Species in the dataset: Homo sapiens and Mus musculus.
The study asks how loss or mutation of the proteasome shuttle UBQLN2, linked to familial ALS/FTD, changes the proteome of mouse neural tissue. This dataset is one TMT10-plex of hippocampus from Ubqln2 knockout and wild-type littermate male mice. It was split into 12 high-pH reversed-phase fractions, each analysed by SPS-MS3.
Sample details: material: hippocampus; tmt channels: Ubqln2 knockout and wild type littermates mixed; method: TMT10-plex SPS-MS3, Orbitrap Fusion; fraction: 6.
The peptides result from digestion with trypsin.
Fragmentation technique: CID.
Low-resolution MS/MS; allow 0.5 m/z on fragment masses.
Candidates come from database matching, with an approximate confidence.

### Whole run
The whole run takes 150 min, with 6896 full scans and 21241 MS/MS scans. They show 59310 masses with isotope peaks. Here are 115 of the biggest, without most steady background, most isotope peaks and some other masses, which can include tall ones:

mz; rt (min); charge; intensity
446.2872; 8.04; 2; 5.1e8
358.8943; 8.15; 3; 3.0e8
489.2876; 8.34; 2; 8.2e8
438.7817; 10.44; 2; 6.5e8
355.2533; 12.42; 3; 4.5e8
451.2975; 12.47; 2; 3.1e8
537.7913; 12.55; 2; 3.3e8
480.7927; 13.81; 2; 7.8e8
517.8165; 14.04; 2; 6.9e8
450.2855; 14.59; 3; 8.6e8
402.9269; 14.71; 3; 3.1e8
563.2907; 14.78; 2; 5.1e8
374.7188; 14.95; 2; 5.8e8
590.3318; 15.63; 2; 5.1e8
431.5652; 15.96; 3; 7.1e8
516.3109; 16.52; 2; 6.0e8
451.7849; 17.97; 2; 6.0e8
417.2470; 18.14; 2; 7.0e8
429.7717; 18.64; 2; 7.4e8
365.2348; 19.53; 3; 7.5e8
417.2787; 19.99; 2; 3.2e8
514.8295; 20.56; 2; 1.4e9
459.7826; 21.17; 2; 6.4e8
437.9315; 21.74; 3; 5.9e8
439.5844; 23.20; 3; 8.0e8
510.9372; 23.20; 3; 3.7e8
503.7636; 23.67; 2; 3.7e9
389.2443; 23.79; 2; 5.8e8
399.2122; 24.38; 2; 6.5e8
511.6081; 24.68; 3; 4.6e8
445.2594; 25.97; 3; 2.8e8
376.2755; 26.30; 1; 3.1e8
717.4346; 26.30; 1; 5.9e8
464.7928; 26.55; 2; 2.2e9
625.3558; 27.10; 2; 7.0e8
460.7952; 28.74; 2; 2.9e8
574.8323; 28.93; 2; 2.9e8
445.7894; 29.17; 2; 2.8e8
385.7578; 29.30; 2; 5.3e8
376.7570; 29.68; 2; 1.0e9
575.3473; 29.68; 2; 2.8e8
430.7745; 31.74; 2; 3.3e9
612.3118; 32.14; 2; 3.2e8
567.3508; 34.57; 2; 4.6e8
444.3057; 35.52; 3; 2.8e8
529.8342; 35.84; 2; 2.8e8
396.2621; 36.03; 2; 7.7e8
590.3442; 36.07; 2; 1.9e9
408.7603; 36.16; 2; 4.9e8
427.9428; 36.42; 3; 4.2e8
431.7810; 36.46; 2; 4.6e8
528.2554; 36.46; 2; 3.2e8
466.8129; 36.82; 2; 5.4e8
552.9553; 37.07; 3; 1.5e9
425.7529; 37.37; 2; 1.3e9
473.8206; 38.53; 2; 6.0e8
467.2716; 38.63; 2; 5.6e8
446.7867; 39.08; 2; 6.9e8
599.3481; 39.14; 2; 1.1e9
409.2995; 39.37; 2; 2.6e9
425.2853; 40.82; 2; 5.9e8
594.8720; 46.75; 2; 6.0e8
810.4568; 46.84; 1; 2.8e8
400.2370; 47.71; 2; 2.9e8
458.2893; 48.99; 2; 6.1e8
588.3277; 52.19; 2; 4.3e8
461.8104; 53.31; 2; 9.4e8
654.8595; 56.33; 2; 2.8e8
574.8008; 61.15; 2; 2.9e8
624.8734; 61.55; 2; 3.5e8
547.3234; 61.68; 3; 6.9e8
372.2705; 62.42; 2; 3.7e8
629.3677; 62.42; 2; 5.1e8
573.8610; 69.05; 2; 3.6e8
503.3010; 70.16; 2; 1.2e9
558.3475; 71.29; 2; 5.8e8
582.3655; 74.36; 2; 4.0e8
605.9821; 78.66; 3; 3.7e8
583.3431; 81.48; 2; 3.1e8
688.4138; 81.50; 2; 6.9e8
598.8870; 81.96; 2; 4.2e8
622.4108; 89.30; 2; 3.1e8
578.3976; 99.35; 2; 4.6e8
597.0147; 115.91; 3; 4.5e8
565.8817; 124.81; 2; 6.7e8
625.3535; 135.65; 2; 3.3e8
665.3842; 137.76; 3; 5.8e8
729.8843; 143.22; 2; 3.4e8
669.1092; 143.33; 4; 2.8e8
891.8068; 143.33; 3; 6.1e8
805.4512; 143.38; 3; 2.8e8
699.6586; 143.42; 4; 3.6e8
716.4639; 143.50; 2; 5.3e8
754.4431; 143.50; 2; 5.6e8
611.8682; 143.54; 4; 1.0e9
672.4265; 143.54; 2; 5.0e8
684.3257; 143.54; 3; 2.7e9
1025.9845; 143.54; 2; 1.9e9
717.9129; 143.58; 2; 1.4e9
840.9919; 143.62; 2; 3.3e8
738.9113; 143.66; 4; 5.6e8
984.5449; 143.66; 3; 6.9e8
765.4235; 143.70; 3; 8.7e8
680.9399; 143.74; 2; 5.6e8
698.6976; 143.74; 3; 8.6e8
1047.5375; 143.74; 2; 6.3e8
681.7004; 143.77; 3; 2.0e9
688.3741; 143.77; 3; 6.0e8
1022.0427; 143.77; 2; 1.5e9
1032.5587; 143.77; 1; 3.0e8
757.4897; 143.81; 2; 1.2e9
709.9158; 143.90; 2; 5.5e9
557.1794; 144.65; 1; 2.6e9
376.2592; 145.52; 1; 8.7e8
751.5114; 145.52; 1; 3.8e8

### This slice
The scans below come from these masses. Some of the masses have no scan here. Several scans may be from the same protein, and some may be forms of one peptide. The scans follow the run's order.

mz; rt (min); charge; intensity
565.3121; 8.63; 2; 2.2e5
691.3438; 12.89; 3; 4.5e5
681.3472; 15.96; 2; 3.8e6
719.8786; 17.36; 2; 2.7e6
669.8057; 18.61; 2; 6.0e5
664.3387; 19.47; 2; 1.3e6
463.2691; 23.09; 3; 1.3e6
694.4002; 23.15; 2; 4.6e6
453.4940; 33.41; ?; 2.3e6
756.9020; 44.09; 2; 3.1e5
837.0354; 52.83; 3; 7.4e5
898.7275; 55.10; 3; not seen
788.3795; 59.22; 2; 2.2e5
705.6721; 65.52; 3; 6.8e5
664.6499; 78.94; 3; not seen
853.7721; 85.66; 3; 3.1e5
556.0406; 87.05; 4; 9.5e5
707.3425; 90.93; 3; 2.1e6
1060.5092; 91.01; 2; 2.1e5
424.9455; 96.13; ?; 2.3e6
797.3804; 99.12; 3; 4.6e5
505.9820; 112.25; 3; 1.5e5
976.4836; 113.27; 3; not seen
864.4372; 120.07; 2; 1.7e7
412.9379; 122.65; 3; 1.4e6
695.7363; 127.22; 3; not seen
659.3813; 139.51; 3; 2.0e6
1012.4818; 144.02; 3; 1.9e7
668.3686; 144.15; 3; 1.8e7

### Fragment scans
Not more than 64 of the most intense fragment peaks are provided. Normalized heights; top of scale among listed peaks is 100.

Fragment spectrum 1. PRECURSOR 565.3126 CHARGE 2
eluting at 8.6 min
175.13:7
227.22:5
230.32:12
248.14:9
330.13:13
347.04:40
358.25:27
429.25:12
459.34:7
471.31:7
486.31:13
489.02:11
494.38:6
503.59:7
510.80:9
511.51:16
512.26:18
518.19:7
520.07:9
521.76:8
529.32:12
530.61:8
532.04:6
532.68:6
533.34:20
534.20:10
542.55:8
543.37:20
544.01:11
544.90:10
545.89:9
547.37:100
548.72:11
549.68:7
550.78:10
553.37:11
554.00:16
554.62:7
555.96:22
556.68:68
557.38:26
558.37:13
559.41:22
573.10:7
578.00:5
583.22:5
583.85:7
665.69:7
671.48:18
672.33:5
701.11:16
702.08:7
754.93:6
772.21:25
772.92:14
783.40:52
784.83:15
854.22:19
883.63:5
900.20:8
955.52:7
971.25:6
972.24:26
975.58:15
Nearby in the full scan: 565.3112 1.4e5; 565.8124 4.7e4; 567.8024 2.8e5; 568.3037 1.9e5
Labelled peaks: 175.13 (y1), 330.13 (a1 or y3-NH3), 347.04 (y3), 358.25 (b1), 429.25 (b2), 459.34 (y4-NH3), 486.31 (b3), 556.68 (p-H2O 2+), 557.38 (b4), 558.37 (b4 13C), 701.11 (y7), 702.08 (y7 13C), 772.21 (y8), 783.40 (b6), 955.52 (b8)
Proposed peptides:
1. (+229.16)-QAGAPQ(+0.98)ATR (prob. 98%)

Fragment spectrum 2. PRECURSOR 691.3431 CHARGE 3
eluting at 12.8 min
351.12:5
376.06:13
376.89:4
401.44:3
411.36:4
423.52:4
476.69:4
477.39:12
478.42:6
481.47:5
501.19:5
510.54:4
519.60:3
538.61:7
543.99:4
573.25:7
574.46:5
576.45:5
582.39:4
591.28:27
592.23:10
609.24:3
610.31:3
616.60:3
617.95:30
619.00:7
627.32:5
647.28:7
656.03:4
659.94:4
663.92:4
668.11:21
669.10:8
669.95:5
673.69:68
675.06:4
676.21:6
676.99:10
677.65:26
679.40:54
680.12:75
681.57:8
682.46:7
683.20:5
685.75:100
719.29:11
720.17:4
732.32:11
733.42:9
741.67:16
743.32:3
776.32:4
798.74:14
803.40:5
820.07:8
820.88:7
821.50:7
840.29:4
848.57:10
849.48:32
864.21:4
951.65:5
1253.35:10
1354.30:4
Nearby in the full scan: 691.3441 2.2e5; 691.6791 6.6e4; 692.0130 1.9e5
Labelled peaks: 376.06 (y1), 376.89 (y1 13C), 477.39 (y2), 573.25 (y3-H2O), 591.28 (y3), 592.23 (y3 13C), 617.95 (b11-H2O 2+), 647.28 (b4), 668.11 (b12-H2O 2+), 677.65 (b12 2+), 719.29 (y4), 720.17 (y4 13C), 732.32 (b13-H2O 2+), 741.67 (b13 2+), 776.32 (b5), 798.74 (b14 2+), 803.40 (y5-NH3), 848.57 (b15 2+), 864.21 (y15 2+)
Proposed peptides:
1. (+229.16)-DTSNESSSGSATQNTK(+229.16) (prob. 99%)

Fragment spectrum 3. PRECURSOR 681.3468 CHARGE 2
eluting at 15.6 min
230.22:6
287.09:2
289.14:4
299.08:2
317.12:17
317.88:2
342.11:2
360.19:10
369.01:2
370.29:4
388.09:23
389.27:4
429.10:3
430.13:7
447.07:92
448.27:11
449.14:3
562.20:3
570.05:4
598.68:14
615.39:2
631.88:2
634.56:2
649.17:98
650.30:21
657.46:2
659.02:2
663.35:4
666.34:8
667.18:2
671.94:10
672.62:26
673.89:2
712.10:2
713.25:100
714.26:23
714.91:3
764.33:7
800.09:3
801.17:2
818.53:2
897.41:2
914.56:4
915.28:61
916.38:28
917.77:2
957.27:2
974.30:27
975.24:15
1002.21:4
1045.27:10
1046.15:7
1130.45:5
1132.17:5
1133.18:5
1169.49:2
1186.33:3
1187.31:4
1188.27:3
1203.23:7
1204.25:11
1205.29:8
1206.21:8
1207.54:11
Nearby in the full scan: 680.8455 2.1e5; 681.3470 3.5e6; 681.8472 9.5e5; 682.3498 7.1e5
Labelled peaks: 289.14 (a1), 317.12 (b1), 360.19 (a2 or y3), 388.09 (b2), 389.27 (b2 13C), 429.10 (y4-H2O), 447.07 (y4), 448.27 (y4 13C), 562.20 (y5), 649.17 (y6), 650.30 (y6 13C), 713.25 (b5), 714.26 (b5 13C), 764.33 (y7), 897.41 (b7-H2O), 915.28 (b7), 916.38 (b7 13C), 974.30 (y9), 975.24 (y9 13C), 1002.21 (b8), 1045.27 (y10), 1046.15 (y10 13C), 1130.45 (b9), 1187.31 (b10), 1188.27 (b10 13C)
Proposed peptides:
1. (+229.16)-SAPIN(+0.98)SDSQGR (prob. 99%)

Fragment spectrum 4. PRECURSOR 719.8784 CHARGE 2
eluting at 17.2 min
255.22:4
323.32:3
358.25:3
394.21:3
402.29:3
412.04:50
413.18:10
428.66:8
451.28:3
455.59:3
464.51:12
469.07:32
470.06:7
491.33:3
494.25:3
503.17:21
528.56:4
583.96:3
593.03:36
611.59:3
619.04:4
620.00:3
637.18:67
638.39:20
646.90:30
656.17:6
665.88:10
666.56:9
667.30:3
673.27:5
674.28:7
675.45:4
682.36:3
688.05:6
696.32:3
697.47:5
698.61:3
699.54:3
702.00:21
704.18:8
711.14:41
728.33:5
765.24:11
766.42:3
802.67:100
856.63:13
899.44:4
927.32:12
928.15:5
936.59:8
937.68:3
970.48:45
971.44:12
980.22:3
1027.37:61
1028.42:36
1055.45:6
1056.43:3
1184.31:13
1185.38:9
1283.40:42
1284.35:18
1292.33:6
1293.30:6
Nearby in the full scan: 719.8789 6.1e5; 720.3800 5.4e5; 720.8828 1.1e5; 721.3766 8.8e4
Labelled peaks: 412.04 (y4), 413.18 (y4 13C), 469.07 (y5), 470.06 (y5 13C), 637.18 (y7), 656.17 (b4-H2O), 674.28 (b4), 675.45 (b4 13C), 711.14 (p-H2O 2+), 765.24 (y8), 766.42 (y8 13C), 899.44 (b6), 970.48 (b7), 971.44 (b7 13C), 1027.37 (b8), 1028.42 (b8 13C)
Proposed peptides:
1. (+229.16)-QTSQQPAGPPAQ (prob. 99%)

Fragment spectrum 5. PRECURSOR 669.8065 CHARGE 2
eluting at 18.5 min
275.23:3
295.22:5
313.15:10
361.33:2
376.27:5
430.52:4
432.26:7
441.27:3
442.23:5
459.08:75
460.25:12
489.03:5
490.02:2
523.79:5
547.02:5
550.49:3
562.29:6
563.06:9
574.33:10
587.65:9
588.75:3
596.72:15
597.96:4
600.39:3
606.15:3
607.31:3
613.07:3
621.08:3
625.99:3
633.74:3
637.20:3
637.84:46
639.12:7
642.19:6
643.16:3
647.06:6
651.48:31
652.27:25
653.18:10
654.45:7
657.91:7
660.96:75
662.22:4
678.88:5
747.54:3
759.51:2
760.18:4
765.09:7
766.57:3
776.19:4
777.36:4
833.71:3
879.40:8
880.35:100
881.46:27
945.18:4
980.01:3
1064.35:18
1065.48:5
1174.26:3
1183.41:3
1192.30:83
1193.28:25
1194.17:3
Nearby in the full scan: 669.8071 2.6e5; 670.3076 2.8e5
Labelled peaks: 459.08 (y4), 460.25 (y4 13C), 563.06 (b3), 574.33 (y5), 765.09 (b5), 776.19 (y7), 880.35 (b6), 881.46 (b6 13C), 1064.35 (b8), 1065.48 (b8 13C), 1174.26 (b9-H2O), 1192.30 (b9), 1193.28 (b9 13C)
Proposed peptides:
1. (+229.16)-MTTDSDPSQQ (prob. 99%)

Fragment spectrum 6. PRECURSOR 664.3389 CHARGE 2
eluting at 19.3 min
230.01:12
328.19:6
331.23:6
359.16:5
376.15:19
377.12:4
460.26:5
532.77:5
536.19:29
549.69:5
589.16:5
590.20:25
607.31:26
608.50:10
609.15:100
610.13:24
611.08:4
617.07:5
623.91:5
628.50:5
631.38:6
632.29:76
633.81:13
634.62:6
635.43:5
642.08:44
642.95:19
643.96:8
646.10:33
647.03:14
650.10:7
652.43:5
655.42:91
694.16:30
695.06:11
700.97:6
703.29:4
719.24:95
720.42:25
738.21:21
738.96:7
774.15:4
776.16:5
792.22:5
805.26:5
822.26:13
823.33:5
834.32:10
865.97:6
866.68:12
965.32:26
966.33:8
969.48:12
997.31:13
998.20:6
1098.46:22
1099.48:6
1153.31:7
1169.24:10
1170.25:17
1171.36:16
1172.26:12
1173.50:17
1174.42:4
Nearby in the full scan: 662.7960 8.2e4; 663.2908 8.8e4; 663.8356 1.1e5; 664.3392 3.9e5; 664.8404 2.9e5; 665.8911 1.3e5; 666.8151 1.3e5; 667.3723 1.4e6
Labelled peaks: 331.23 (b1), 590.20 (y5), 609.15 (b3), 610.13 (b3 13C), 655.42 (p-H2O 2+), 719.24 (y6), 720.42 (y6 13C), 738.21 (b4), 834.32 (y7), 965.32 (b6), 966.33 (b6 13C), 997.31 (y8), 998.20 (y8 13C), 1153.31 (b8)
Proposed peptides:
1. (+229.16)-TYDEQVTSR (prob. 99%)

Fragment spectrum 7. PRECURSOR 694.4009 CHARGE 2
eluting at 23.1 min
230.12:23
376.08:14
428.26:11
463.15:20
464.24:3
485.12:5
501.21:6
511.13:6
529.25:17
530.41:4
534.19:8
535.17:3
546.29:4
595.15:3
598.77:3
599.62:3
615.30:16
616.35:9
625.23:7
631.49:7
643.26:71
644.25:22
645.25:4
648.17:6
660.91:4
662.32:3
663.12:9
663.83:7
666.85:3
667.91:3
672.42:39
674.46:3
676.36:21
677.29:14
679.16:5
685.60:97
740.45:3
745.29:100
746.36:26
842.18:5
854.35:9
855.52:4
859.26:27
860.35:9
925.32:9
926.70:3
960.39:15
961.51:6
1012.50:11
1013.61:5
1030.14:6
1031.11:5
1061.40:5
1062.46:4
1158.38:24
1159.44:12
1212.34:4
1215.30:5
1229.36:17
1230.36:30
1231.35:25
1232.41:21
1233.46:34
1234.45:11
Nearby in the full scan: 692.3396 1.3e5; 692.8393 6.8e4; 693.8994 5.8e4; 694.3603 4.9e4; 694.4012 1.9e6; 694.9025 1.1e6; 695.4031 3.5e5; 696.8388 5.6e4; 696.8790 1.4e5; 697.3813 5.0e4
Labelled peaks: 376.08 (y1), 428.26 (b2), 463.15 (y2), 464.24 (y2 13C), 501.21 (a3), 511.13 (b3-H2O), 529.25 (b3), 530.41 (b3 13C), 534.19 (y3), 535.17 (y3 13C), 615.30 (a4), 625.23 (b4-H2O), 643.26 (b4), 644.25 (b4 13C), 648.17 (y4), 685.60 (p-H2O 2+), 740.45 (b5), 745.29 (y5), 746.36 (y5 13C), 854.35 (b6), 855.52 (b6 13C), 859.26 (y6), 860.35 (y6 13C), 925.32 (b7), 960.39 (y7), 961.51 (y7 13C), 1012.50 (b8), 1013.61 (b8 13C), 1061.40 (y8), 1062.46 (y8 13C)
Proposed peptides:
1. (+229.16)-PTTNPNASK(+229.16) (prob. 99%)

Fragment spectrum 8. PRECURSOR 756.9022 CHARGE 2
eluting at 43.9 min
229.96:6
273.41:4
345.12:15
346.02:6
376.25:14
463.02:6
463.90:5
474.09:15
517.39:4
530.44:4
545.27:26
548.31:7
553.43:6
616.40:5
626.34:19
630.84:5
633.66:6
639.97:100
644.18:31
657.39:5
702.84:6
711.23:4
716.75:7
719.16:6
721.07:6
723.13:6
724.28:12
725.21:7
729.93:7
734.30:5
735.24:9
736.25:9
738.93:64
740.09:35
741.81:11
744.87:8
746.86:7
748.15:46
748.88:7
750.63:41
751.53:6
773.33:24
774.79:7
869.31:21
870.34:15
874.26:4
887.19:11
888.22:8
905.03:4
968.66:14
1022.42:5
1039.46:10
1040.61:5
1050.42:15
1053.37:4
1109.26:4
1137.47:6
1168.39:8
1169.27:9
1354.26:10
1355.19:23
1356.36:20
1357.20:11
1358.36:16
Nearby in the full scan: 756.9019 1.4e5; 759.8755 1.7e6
Labelled peaks: 345.12 (b1), 376.25 (y1), 474.09 (b2), 517.39 (a3), 545.27 (b3), 626.34 (y3), 644.18 (b4), 748.15 (p-H2O 2+), 773.33 (b5), 869.31 (y5 or b6-H2O), 887.19 (b6), 888.22 (b6 13C), 968.66 (y6), 1039.46 (y7), 1040.61 (y7 13C), 1050.42 (b7), 1137.47 (b8), 1168.39 (y8)
Proposed peptides:
1. (+229.16)-DEAVENYSK(+229.16) (prob. 99%)

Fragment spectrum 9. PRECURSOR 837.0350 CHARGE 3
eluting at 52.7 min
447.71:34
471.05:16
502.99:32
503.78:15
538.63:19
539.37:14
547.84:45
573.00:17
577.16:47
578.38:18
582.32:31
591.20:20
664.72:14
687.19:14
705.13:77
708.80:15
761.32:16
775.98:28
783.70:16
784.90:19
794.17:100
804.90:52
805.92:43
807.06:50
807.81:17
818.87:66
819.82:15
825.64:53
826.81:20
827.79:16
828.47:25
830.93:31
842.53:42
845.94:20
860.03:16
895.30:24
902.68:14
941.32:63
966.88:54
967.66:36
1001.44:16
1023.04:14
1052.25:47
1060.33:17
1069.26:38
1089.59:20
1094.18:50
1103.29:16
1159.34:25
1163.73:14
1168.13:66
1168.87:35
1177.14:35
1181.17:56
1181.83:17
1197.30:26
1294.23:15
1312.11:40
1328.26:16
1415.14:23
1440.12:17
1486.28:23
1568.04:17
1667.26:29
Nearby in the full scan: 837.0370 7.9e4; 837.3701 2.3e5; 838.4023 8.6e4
Labelled peaks: 471.05 (y7 2+), 577.16 (y4), 664.72 (y10 2+), 687.19 (y5-H2O), 705.13 (y5), 708.80 (y11 2+), 775.98 (b4-H2O or b11-H2O 2+), 784.90 (b11 2+), 794.17 (b4), 830.93 (p-H2O 3+), 895.30 (b5), 902.68 (b13 2+), 941.32 (y7), 966.88 (b14 2+), 1023.04 (b6), 1060.33 (y17 2+), 1069.26 (y8), 1094.18 (b7), 1103.29 (b16 2+), 1159.34 (b17-NH3 2+ or b17-H2O 2+), 1168.13 (b17 2+), 1181.17 (b8), 1197.30 (y9), 1294.23 (b9-H2O), 1328.26 (y10)
Proposed peptides:
1. (+229.16)-C(+57.02)C(+57.02)EDTQASMQQVHQC(+57.02)IER (prob. 99%)

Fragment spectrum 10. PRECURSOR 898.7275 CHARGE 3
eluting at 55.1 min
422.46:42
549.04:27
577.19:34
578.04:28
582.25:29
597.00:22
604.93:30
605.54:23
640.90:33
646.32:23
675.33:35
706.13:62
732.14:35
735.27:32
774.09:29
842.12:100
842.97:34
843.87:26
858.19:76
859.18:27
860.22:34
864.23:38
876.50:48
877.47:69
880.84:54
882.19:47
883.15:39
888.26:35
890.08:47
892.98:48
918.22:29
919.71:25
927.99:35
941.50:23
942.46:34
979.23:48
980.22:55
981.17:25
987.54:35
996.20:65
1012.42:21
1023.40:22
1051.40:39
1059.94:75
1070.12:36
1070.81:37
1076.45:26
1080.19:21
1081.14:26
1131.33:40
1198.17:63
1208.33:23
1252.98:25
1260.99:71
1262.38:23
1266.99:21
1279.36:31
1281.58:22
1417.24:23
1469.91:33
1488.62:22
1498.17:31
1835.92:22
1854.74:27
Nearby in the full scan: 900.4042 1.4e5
Against scan 9, this peptide measures about 185.08 Da heavier. The peaks in common include that scan's y4 and y7. Moved by the same mass, divided by the ion's charge: scan 9's b4 to 979.23 (b6 here), b5 to 1080.19 (b7 here), b6 to 1208.33 (b8 here), b7 to 1279.36 (b9 here), b11 2+ to 877.47 (b13 2+ here).
Labelled peaks: 577.19 (y4), 735.27 (b4), 842.12 (y6), 842.97 (y6 13C), 858.19 (y14 2+), 864.23 (b5), 877.47 (b13 2+), 892.98 (p-H2O 3+), 918.22 (b14-H2O 2+ or b14-NH3 2+), 941.50 (y7), 979.23 (b6), 980.22 (y16 2+), 1080.19 (b7), 1208.33 (b8), 1260.99 (b19 2+), 1262.38 (b9-NH3), 1279.36 (b9)
Proposed peptides:
1. (+229.16)-ANC(+57.02)C(+57.02)EDTQASMQQVHQC(+57.02)IER (prob. 99%)

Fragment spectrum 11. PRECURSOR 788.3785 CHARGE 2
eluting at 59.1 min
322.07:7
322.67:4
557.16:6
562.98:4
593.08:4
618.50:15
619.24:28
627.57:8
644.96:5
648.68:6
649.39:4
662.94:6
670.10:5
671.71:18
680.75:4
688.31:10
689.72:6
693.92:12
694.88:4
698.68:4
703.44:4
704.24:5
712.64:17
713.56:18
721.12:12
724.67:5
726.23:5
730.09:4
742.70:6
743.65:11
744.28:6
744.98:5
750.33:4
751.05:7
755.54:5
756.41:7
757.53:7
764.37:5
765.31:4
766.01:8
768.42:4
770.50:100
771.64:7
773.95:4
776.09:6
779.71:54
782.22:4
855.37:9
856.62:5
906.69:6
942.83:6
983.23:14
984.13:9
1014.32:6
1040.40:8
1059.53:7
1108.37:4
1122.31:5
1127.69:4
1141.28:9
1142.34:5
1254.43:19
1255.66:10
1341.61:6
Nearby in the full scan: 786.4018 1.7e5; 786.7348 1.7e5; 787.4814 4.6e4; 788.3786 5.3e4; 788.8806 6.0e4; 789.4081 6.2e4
Labelled peaks: 322.07 (y3), 593.08 (y6), 670.10 (b4), 721.12 (y8), 855.37 (b6), 983.23 (b8), 984.13 (b8 13C), 1040.40 (b9), 1108.37 (y12-H2O), 1141.28 (b10), 1142.34 (b10 13C), 1254.43 (b11), 1341.61 (b12)
Proposed peptides:
1. (+229.16)-GYGYGQGAGTLSTD (prob. 99%)

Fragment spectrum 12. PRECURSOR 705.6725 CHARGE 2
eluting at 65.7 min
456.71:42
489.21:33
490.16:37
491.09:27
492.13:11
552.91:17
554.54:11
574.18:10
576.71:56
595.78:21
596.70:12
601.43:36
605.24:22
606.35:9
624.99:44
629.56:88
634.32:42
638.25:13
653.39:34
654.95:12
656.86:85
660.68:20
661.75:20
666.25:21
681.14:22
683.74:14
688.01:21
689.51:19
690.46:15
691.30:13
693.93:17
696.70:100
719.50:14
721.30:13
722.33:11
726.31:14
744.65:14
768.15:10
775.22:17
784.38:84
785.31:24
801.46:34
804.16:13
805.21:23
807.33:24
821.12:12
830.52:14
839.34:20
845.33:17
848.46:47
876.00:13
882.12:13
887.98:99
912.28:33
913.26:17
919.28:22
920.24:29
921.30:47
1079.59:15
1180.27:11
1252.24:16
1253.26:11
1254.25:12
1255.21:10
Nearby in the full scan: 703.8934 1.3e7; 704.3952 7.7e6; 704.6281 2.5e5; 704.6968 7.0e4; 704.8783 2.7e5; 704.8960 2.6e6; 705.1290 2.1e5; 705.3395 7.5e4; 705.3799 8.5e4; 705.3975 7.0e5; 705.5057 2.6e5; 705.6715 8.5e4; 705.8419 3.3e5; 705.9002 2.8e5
Labelled peaks: -
Proposed peptides: not identified

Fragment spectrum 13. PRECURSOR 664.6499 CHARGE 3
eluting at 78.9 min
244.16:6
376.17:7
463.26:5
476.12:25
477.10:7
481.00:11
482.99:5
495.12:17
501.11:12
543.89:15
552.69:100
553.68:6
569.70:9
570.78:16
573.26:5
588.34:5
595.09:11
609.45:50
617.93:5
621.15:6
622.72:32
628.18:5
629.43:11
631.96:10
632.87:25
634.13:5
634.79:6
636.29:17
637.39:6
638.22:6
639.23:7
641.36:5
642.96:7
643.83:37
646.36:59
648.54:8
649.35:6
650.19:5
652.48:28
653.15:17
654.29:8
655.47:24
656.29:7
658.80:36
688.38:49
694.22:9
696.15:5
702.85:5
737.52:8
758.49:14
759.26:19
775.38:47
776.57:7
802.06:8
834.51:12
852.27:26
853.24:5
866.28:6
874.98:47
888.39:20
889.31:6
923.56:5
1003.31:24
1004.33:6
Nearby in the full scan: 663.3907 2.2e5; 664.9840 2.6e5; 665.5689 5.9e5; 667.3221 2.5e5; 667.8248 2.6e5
Labelled peaks: 476.12 (y4), 477.10 (y4 13C), 495.12 (b6 2+), 543.89 (b7-H2O 2+), 552.69 (b7 2+), 570.78 (y10 2+), 573.26 (y5-H2O), 609.45 (b8 2+), 628.18 (y11 2+), 643.83 (b9-H2O 2+), 653.15 (b9 2+), 658.80 (p-H2O 3+), 688.38 (y6), 759.26 (b11 2+), 775.38 (y7), 776.57 (y7 13C), 852.27 (b5), 853.24 (b5 13C), 888.39 (y8), 889.31 (y8 13C), 1003.31 (y9), 1004.33 (y9 13C)
Proposed peptides:
1. (+229.16)-EFC(+57.02)ADHDISPDTSLR (prob. 99%)

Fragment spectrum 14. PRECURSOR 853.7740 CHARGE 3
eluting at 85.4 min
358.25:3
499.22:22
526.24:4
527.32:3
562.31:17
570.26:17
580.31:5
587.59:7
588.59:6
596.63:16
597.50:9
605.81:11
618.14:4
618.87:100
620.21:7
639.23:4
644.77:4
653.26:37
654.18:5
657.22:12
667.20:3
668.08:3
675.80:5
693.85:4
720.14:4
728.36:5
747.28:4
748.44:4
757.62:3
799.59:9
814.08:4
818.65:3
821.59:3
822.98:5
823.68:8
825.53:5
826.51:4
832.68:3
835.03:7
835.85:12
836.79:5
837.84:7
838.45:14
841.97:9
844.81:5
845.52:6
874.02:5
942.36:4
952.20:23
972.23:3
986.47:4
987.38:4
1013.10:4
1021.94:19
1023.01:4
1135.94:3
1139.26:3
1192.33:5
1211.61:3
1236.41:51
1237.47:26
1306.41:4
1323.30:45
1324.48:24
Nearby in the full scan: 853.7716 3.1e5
Labelled peaks: 358.25 (b1), 499.22 (y5), 526.24 (b3), 570.26 (y6), 605.81 (b10 2+), 618.87 (y14 2+), 639.23 (y7-H2O), 657.22 (y7), 728.36 (y8), 747.28 (y17 2+), 799.59 (y9), 845.52 (b15 2+), 952.20 (b18 2+ or b7), 1021.94 (b20-H2O 2+), 1135.94 (b22 2+), 1236.41 (y14), 1237.47 (y14 13C), 1323.30 (b11), 1324.48 (b11 13C)
Proposed peptides:
1. (+229.16)-QPAPAEENGSLPPGDAAASAPLGGR (prob. 99%)

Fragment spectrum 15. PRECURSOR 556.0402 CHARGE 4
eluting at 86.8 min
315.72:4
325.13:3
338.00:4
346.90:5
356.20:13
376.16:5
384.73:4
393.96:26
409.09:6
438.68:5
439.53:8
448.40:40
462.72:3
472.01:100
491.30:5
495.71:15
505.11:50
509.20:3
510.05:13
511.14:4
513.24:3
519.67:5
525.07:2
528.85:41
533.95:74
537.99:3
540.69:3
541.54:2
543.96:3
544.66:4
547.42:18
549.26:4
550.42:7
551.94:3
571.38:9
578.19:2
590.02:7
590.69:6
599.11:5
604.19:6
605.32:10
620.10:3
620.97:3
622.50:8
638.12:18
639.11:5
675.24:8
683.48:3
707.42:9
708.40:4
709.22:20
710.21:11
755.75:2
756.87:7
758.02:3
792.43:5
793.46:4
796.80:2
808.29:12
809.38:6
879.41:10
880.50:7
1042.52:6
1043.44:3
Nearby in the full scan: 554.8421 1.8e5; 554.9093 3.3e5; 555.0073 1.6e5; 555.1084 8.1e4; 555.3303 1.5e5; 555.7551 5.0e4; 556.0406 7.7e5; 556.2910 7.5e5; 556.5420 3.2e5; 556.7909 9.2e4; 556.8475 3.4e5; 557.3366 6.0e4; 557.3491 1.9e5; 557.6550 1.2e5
Labelled peaks: 338.00 (y2), 393.96 (b8 3+), 409.09 (y3), 448.40 (b9 3+), 472.01 (b10 3+), 505.11 (b11 3+), 510.05 (y4), 511.14 (y4 13C), 528.85 (b12 3+), 533.95 (b7 2+), 571.38 (b13 3+), 578.19 (y10 2+), 638.12 (y5), 639.11 (y5 13C), 707.42 (b10 2+), 709.22 (y6), 710.21 (y6 13C), 756.87 (b11 2+), 792.43 (b12 2+), 808.29 (y7), 809.38 (y7 13C), 879.41 (y8), 880.50 (y8 13C), 1042.52 (y9), 1043.44 (y9 13C)
Proposed peptides:
1. (+229.16)-REDMAPHIYAVAQTAYR (prob. 99%)

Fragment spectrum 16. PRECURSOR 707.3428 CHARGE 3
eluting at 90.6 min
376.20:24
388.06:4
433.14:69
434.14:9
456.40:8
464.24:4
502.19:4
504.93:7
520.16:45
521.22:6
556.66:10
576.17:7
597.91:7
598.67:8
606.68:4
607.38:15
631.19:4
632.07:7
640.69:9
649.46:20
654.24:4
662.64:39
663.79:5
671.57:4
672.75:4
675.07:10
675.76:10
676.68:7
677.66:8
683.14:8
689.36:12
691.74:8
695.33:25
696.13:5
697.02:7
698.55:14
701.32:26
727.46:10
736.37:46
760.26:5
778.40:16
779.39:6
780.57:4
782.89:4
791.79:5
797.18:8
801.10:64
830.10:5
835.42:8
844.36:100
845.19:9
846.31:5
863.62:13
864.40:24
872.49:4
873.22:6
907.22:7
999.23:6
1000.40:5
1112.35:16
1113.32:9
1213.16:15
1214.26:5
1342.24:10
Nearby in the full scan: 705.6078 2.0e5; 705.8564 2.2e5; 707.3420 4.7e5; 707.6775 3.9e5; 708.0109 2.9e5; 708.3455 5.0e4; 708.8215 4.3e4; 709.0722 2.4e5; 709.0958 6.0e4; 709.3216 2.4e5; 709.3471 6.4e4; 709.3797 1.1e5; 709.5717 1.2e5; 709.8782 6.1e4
Labelled peaks: 376.20 (y1), 433.14 (y2), 434.14 (y2 13C), 464.24 (b2), 502.19 (y3-H2O), 504.93 (y7 2+), 520.16 (y3), 521.22 (y3 13C), 556.66 (b8 2+), 607.38 (b9 2+), 631.19 (y4-H2O), 649.46 (y4), 662.64 (y10 2+ or b10-H2O 2+), 671.57 (b10 2+), 701.32 (p-H2O 3+), 727.46 (b11-H2O 2+ or y11 2+), 736.37 (b11 2+), 760.26 (y5-H2O), 778.40 (y5), 779.39 (y5 13C), 791.79 (b12-H2O 2+), 797.18 (b5), 801.10 (b12 2+), 835.42 (b13-H2O 2+), 844.36 (b13 2+), 907.22 (y6), 999.23 (b7), 1000.40 (b7 13C), 1112.35 (b8), 1113.32 (b8 13C)
Proposed peptides:
1. (+229.16)-AYSDMSDLTEEESGK(+229.16) (prob. 99%)

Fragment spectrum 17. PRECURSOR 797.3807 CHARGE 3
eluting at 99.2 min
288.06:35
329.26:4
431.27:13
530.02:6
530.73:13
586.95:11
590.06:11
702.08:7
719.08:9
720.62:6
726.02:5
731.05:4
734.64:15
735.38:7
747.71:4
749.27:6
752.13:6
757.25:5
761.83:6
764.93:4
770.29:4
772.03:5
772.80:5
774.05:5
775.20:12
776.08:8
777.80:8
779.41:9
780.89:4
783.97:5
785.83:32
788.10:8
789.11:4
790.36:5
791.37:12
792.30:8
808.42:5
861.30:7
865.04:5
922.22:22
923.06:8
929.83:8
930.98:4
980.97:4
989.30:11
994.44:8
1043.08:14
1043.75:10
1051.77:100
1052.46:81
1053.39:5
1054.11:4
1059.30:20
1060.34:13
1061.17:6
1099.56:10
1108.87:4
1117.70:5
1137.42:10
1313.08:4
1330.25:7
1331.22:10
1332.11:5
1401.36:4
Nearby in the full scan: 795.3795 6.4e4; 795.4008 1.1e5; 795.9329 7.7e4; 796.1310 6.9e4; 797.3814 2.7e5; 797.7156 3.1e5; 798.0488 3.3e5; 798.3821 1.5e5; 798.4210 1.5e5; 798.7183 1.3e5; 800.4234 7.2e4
Labelled peaks: 288.06 (y2), 431.27 (b6 2+), 530.73 (b8 2+ or y8 2+), 586.95 (y9 2+), 590.06 (b3), 702.08 (b4-NH3), 719.08 (b4), 734.64 (b12 2+), 757.25 (y6-H2O), 775.20 (y6), 791.37 (p-H2O 3+), 808.42 (b13 2+), 861.30 (b6), 922.22 (y7), 923.06 (y7 13C), 929.83 (b15 2+), 989.30 (b7), 994.44 (b16 2+), 1043.08 (b17-H2O 2+), 1051.77 (b17 2+), 1059.30 (y8), 1099.56 (b18-H2O 2+), 1108.87 (b18 2+), 1401.36 (y12)
Proposed peptides:
1. (+229.16)-MNDEAAQAGTLHFNEEDLR (prob. 99%)

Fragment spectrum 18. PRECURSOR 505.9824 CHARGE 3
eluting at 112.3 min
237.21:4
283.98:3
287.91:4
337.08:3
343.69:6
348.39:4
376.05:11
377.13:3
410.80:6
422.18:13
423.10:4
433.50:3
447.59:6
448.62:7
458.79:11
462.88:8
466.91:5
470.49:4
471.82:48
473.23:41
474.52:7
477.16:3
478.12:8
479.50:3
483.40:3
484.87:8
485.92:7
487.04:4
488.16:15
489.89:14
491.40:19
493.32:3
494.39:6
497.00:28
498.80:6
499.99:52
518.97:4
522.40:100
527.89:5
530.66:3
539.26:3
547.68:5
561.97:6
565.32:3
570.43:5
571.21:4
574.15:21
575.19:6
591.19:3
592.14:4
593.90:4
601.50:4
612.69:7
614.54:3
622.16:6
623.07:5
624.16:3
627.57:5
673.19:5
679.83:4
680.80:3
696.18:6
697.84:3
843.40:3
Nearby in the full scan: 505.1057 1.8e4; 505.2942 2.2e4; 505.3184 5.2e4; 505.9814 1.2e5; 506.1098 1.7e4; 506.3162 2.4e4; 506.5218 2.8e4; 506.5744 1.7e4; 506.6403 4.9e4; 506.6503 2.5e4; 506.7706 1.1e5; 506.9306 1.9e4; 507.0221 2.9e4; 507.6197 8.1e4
Labelled peaks: 376.05 (y1), 377.13 (y1 13C), 422.18 (b7 2+), 462.88 (b8-H2O 2+), 471.82 (b8 2+), 473.23 (y2), 499.99 (p-H2O 3+), 522.40 (b9 2+), 574.15 (y3), 575.19 (y3 13C), 673.19 (y4), 696.18 (b6), 843.40 (b7)
Proposed peptides:
1. (+229.16)-GPAAAVFVTPK(+229.16) (prob. 90%)

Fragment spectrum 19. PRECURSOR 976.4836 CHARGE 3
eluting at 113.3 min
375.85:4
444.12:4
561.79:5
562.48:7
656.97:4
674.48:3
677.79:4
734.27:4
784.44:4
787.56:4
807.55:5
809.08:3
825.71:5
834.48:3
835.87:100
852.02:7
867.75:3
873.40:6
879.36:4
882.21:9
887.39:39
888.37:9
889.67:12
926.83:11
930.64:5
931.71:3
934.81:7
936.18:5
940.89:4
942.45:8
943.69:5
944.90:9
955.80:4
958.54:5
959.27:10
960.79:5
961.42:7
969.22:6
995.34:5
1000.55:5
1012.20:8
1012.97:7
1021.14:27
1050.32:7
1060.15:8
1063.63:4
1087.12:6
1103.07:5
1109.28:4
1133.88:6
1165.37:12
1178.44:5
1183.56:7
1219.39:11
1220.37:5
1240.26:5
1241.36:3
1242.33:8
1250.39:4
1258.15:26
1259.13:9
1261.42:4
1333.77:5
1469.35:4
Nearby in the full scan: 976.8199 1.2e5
Labelled peaks: 835.87 (y13 2+), 882.21 (b16 2+), 887.39 (y6), 888.37 (y6 13C), 889.67 (y22 3+), 1021.14 (b18 2+), 1050.32 (y7), 1133.88 (y18 2+), 1165.37 (y8), 1183.56 (b21 2+), 1219.39 (y20 2+), 1258.15 (b11), 1259.13 (b11 13C)
Proposed peptides:
1. FNIDGNNERPTPPPNVDYPLDGEK(+229.16) (prob. 99%)

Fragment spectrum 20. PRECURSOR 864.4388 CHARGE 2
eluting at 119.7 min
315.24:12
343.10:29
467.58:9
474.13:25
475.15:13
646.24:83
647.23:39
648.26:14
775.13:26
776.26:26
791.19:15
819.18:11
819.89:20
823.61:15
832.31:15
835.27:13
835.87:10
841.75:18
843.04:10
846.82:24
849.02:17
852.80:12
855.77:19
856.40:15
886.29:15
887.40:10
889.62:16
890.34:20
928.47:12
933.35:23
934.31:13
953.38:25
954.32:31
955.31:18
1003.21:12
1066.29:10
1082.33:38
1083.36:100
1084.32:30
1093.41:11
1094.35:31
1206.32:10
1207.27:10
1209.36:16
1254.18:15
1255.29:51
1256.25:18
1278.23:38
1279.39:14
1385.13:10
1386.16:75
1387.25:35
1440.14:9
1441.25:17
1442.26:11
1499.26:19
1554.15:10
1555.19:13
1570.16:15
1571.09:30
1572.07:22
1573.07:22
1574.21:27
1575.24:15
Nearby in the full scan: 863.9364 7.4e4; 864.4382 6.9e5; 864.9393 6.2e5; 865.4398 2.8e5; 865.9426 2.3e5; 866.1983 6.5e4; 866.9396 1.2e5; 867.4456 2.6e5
Labelled peaks: 343.10 (b1), 474.13 (b2), 646.24 (b4), 647.23 (b4 13C), 775.13 (b5), 933.35 (b7), 934.31 (b7 13C), 953.38 (y8), 1082.33 (y9), 1093.41 (b8), 1206.32 (b9)
Proposed peptides:
1. (+229.16)-LMGDESAC(+57.02)IAYIR (prob. 99%)

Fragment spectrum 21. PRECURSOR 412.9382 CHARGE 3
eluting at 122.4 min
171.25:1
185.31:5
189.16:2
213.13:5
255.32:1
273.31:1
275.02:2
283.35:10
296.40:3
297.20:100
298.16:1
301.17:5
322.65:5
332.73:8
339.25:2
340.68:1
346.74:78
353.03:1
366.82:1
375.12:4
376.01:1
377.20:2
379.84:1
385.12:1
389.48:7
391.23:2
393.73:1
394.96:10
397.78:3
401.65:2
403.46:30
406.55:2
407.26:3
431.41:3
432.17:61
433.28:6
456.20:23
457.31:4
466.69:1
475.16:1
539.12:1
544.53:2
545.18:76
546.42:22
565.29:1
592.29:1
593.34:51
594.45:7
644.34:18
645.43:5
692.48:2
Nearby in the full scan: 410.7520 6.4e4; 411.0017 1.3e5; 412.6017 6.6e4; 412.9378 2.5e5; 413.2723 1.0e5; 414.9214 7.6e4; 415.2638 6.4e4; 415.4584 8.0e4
Labelled peaks: 297.20 (b3 2+), 322.65 (y6 2+), 346.74 (b4 2+), 375.12 (y3), 376.01 (y3 13C), 403.46 (b5 2+), 432.17 (y4), 433.28 (y4 13C), 456.20 (b2), 457.31 (b2 13C), 545.18 (y5), 593.34 (b3), 594.45 (b3 13C), 644.34 (y6), 645.43 (y6 13C), 692.48 (b4)
Proposed peptides:
1. (+229.16)-ILHVLGSIR (prob. 99%)

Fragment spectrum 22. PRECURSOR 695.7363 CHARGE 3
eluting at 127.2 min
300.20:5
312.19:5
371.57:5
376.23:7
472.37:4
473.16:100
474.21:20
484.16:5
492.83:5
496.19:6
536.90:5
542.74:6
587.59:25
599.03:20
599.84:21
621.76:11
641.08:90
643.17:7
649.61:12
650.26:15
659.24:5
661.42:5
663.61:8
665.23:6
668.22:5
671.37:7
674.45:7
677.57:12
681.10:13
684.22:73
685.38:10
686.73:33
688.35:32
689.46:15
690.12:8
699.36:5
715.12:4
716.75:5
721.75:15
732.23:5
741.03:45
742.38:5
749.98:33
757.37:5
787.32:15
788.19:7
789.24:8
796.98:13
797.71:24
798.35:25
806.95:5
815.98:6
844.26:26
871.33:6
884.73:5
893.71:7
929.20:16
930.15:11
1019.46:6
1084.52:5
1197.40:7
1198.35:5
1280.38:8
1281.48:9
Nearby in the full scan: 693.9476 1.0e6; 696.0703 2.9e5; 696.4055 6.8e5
Labelled peaks: -
Proposed peptides: no reliable match

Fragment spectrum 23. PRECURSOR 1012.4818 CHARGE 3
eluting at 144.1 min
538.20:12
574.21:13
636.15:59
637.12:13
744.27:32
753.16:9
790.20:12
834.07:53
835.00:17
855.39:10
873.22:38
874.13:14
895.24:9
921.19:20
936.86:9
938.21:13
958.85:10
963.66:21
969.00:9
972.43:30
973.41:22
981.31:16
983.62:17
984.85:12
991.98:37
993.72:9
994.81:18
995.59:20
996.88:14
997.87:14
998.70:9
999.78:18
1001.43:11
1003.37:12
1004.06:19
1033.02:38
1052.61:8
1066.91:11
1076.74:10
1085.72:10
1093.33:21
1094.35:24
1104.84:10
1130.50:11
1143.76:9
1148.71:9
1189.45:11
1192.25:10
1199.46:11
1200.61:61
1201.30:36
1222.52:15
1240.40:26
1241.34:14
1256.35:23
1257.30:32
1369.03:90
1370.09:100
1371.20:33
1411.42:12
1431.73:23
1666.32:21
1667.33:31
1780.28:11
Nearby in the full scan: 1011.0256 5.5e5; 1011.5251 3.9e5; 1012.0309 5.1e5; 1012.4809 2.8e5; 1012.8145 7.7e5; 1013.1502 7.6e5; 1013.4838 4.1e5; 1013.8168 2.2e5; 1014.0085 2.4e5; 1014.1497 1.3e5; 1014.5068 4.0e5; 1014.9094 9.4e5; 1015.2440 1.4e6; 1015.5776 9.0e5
Labelled peaks: 574.21 (y4), 636.15 (b3), 637.12 (b3 13C), 744.27 (y6), 790.20 (b5), 834.07 (y15 2+ or b13 2+), 855.39 (y7-H2O), 873.22 (y7), 874.13 (y7 13C), 921.19 (b6), 972.43 (y8), 973.41 (y8 13C), 1093.33 (b8), 1199.46 (y10), 1200.61 (y22 2+), 1222.52 (b21-H2O 2+ or b9-H2O), 1240.40 (b9), 1241.34 (b9 13C), 1256.35 (y11)
Proposed peptides:
1. (+229.16)-MC(+57.02)DPGMTAFEPEALGNLVEGLDFHR (prob. 99%)

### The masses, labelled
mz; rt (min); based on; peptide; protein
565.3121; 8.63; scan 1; (+229.16)-QAGAPQ(+0.98)ATR; Syn1
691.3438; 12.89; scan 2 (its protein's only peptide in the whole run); (+229.16)-DTSNESSSGSATQNTK(+229.16); Chrm4 (rests on one peptide)
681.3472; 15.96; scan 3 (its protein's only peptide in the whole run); (+229.16)-SAPIN(+0.98)SDSQGR; Pip4k2b (rests on one peptide)
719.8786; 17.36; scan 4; (+229.16)-QTSQQPAGPPAQ; Syn1
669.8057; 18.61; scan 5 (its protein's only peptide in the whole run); (+229.16)-MTTDSDPSQQ; Itsn2 (rests on one peptide)
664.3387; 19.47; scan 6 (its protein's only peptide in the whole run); (+229.16)-TYDEQVTSR; Pde11a (rests on one peptide)
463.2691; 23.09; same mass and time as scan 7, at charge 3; (+229.16)-PTTNPNASK(+229.16); Csrp1
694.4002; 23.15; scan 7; (+229.16)-PTTNPNASK(+229.16); Csrp1
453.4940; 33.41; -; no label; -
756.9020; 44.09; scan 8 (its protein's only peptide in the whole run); (+229.16)-DEAVENYSK(+229.16); Strbp (rests on one peptide)
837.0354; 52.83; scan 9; (+229.16)-C(+57.02)C(+57.02)EDTQASMQQVHQC(+57.02)IER; Fam136a
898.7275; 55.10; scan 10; (+229.16)-ANC(+57.02)C(+57.02)EDTQASMQQVHQC(+57.02)IER; Fam136a
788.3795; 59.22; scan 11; (+229.16)-GYGYGQGAGTLSTD; Csrp1
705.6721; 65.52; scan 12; no label; -
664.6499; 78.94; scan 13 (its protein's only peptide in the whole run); (+229.16)-EFC(+57.02)ADHDISPDTSLR; Scaf11 (rests on one peptide)
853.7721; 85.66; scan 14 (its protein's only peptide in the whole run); (+229.16)-QPAPAEENGSLPPGDAAASAPLGGR; Slc22a23 (rests on one peptide)
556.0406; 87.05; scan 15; (+229.16)-REDMAPHIYAVAQTAYR; Myo18a
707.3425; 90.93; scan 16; (+229.16)-AYSDMSDLTEEESGK(+229.16); Rmdn3
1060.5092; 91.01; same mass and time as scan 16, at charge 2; (+229.16)-AYSDMSDLTEEESGK(+229.16); Rmdn3
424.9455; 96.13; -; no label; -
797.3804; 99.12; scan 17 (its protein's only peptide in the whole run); (+229.16)-MNDEAAQAGTLHFNEEDLR; Pdyn (rests on one peptide)
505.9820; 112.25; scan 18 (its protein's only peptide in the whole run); (+229.16)-GPAAAVFVTPK(+229.16); Tspyl1 (rests on one peptide)
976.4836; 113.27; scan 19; FNIDGNNERPTPPPNVDYPLDGEK(+229.16); Actr10
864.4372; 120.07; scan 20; (+229.16)-LMGDESAC(+57.02)IAYIR; Camk2a
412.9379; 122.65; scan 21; (+229.16)-ILHVLGSIR; Actr10
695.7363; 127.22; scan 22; no label; -
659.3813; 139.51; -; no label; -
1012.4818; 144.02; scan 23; (+229.16)-MC(+57.02)DPGMTAFEPEALGNLVEGLDFHR; Camk2a
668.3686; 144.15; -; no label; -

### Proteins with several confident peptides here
- Scans 1 and 4: 2 peptides of Synapsin-1 (Syn1, O88935). These scans cover residues 447-458 and 557-565 of its 706 residues.
- Scans 7 and 11: 2 peptides of Cysteine and glycine-rich protein 1 (Csrp1, P97315). These scans cover residues 70-83 and 100-108 of its 193 residues.
- Scans 9 and 10: 2 peptides of Protein FAM136A (Fam136a, Q9CR98). These scans cover residues 37-56 of its 138 residues.
- Scans 19 and 21: 2 peptides of Actin-related protein 10 (Actr10, Q9QZB7). These scans cover residues 231-263 of its 417 residues.
- Scans 20 and 23: 2 peptides of Calcium/calmodulin-dependent protein kinase type II subunit alpha (Camk2a, P11798). These scans cover residues 372-396 and 421-433 of its 478 residues.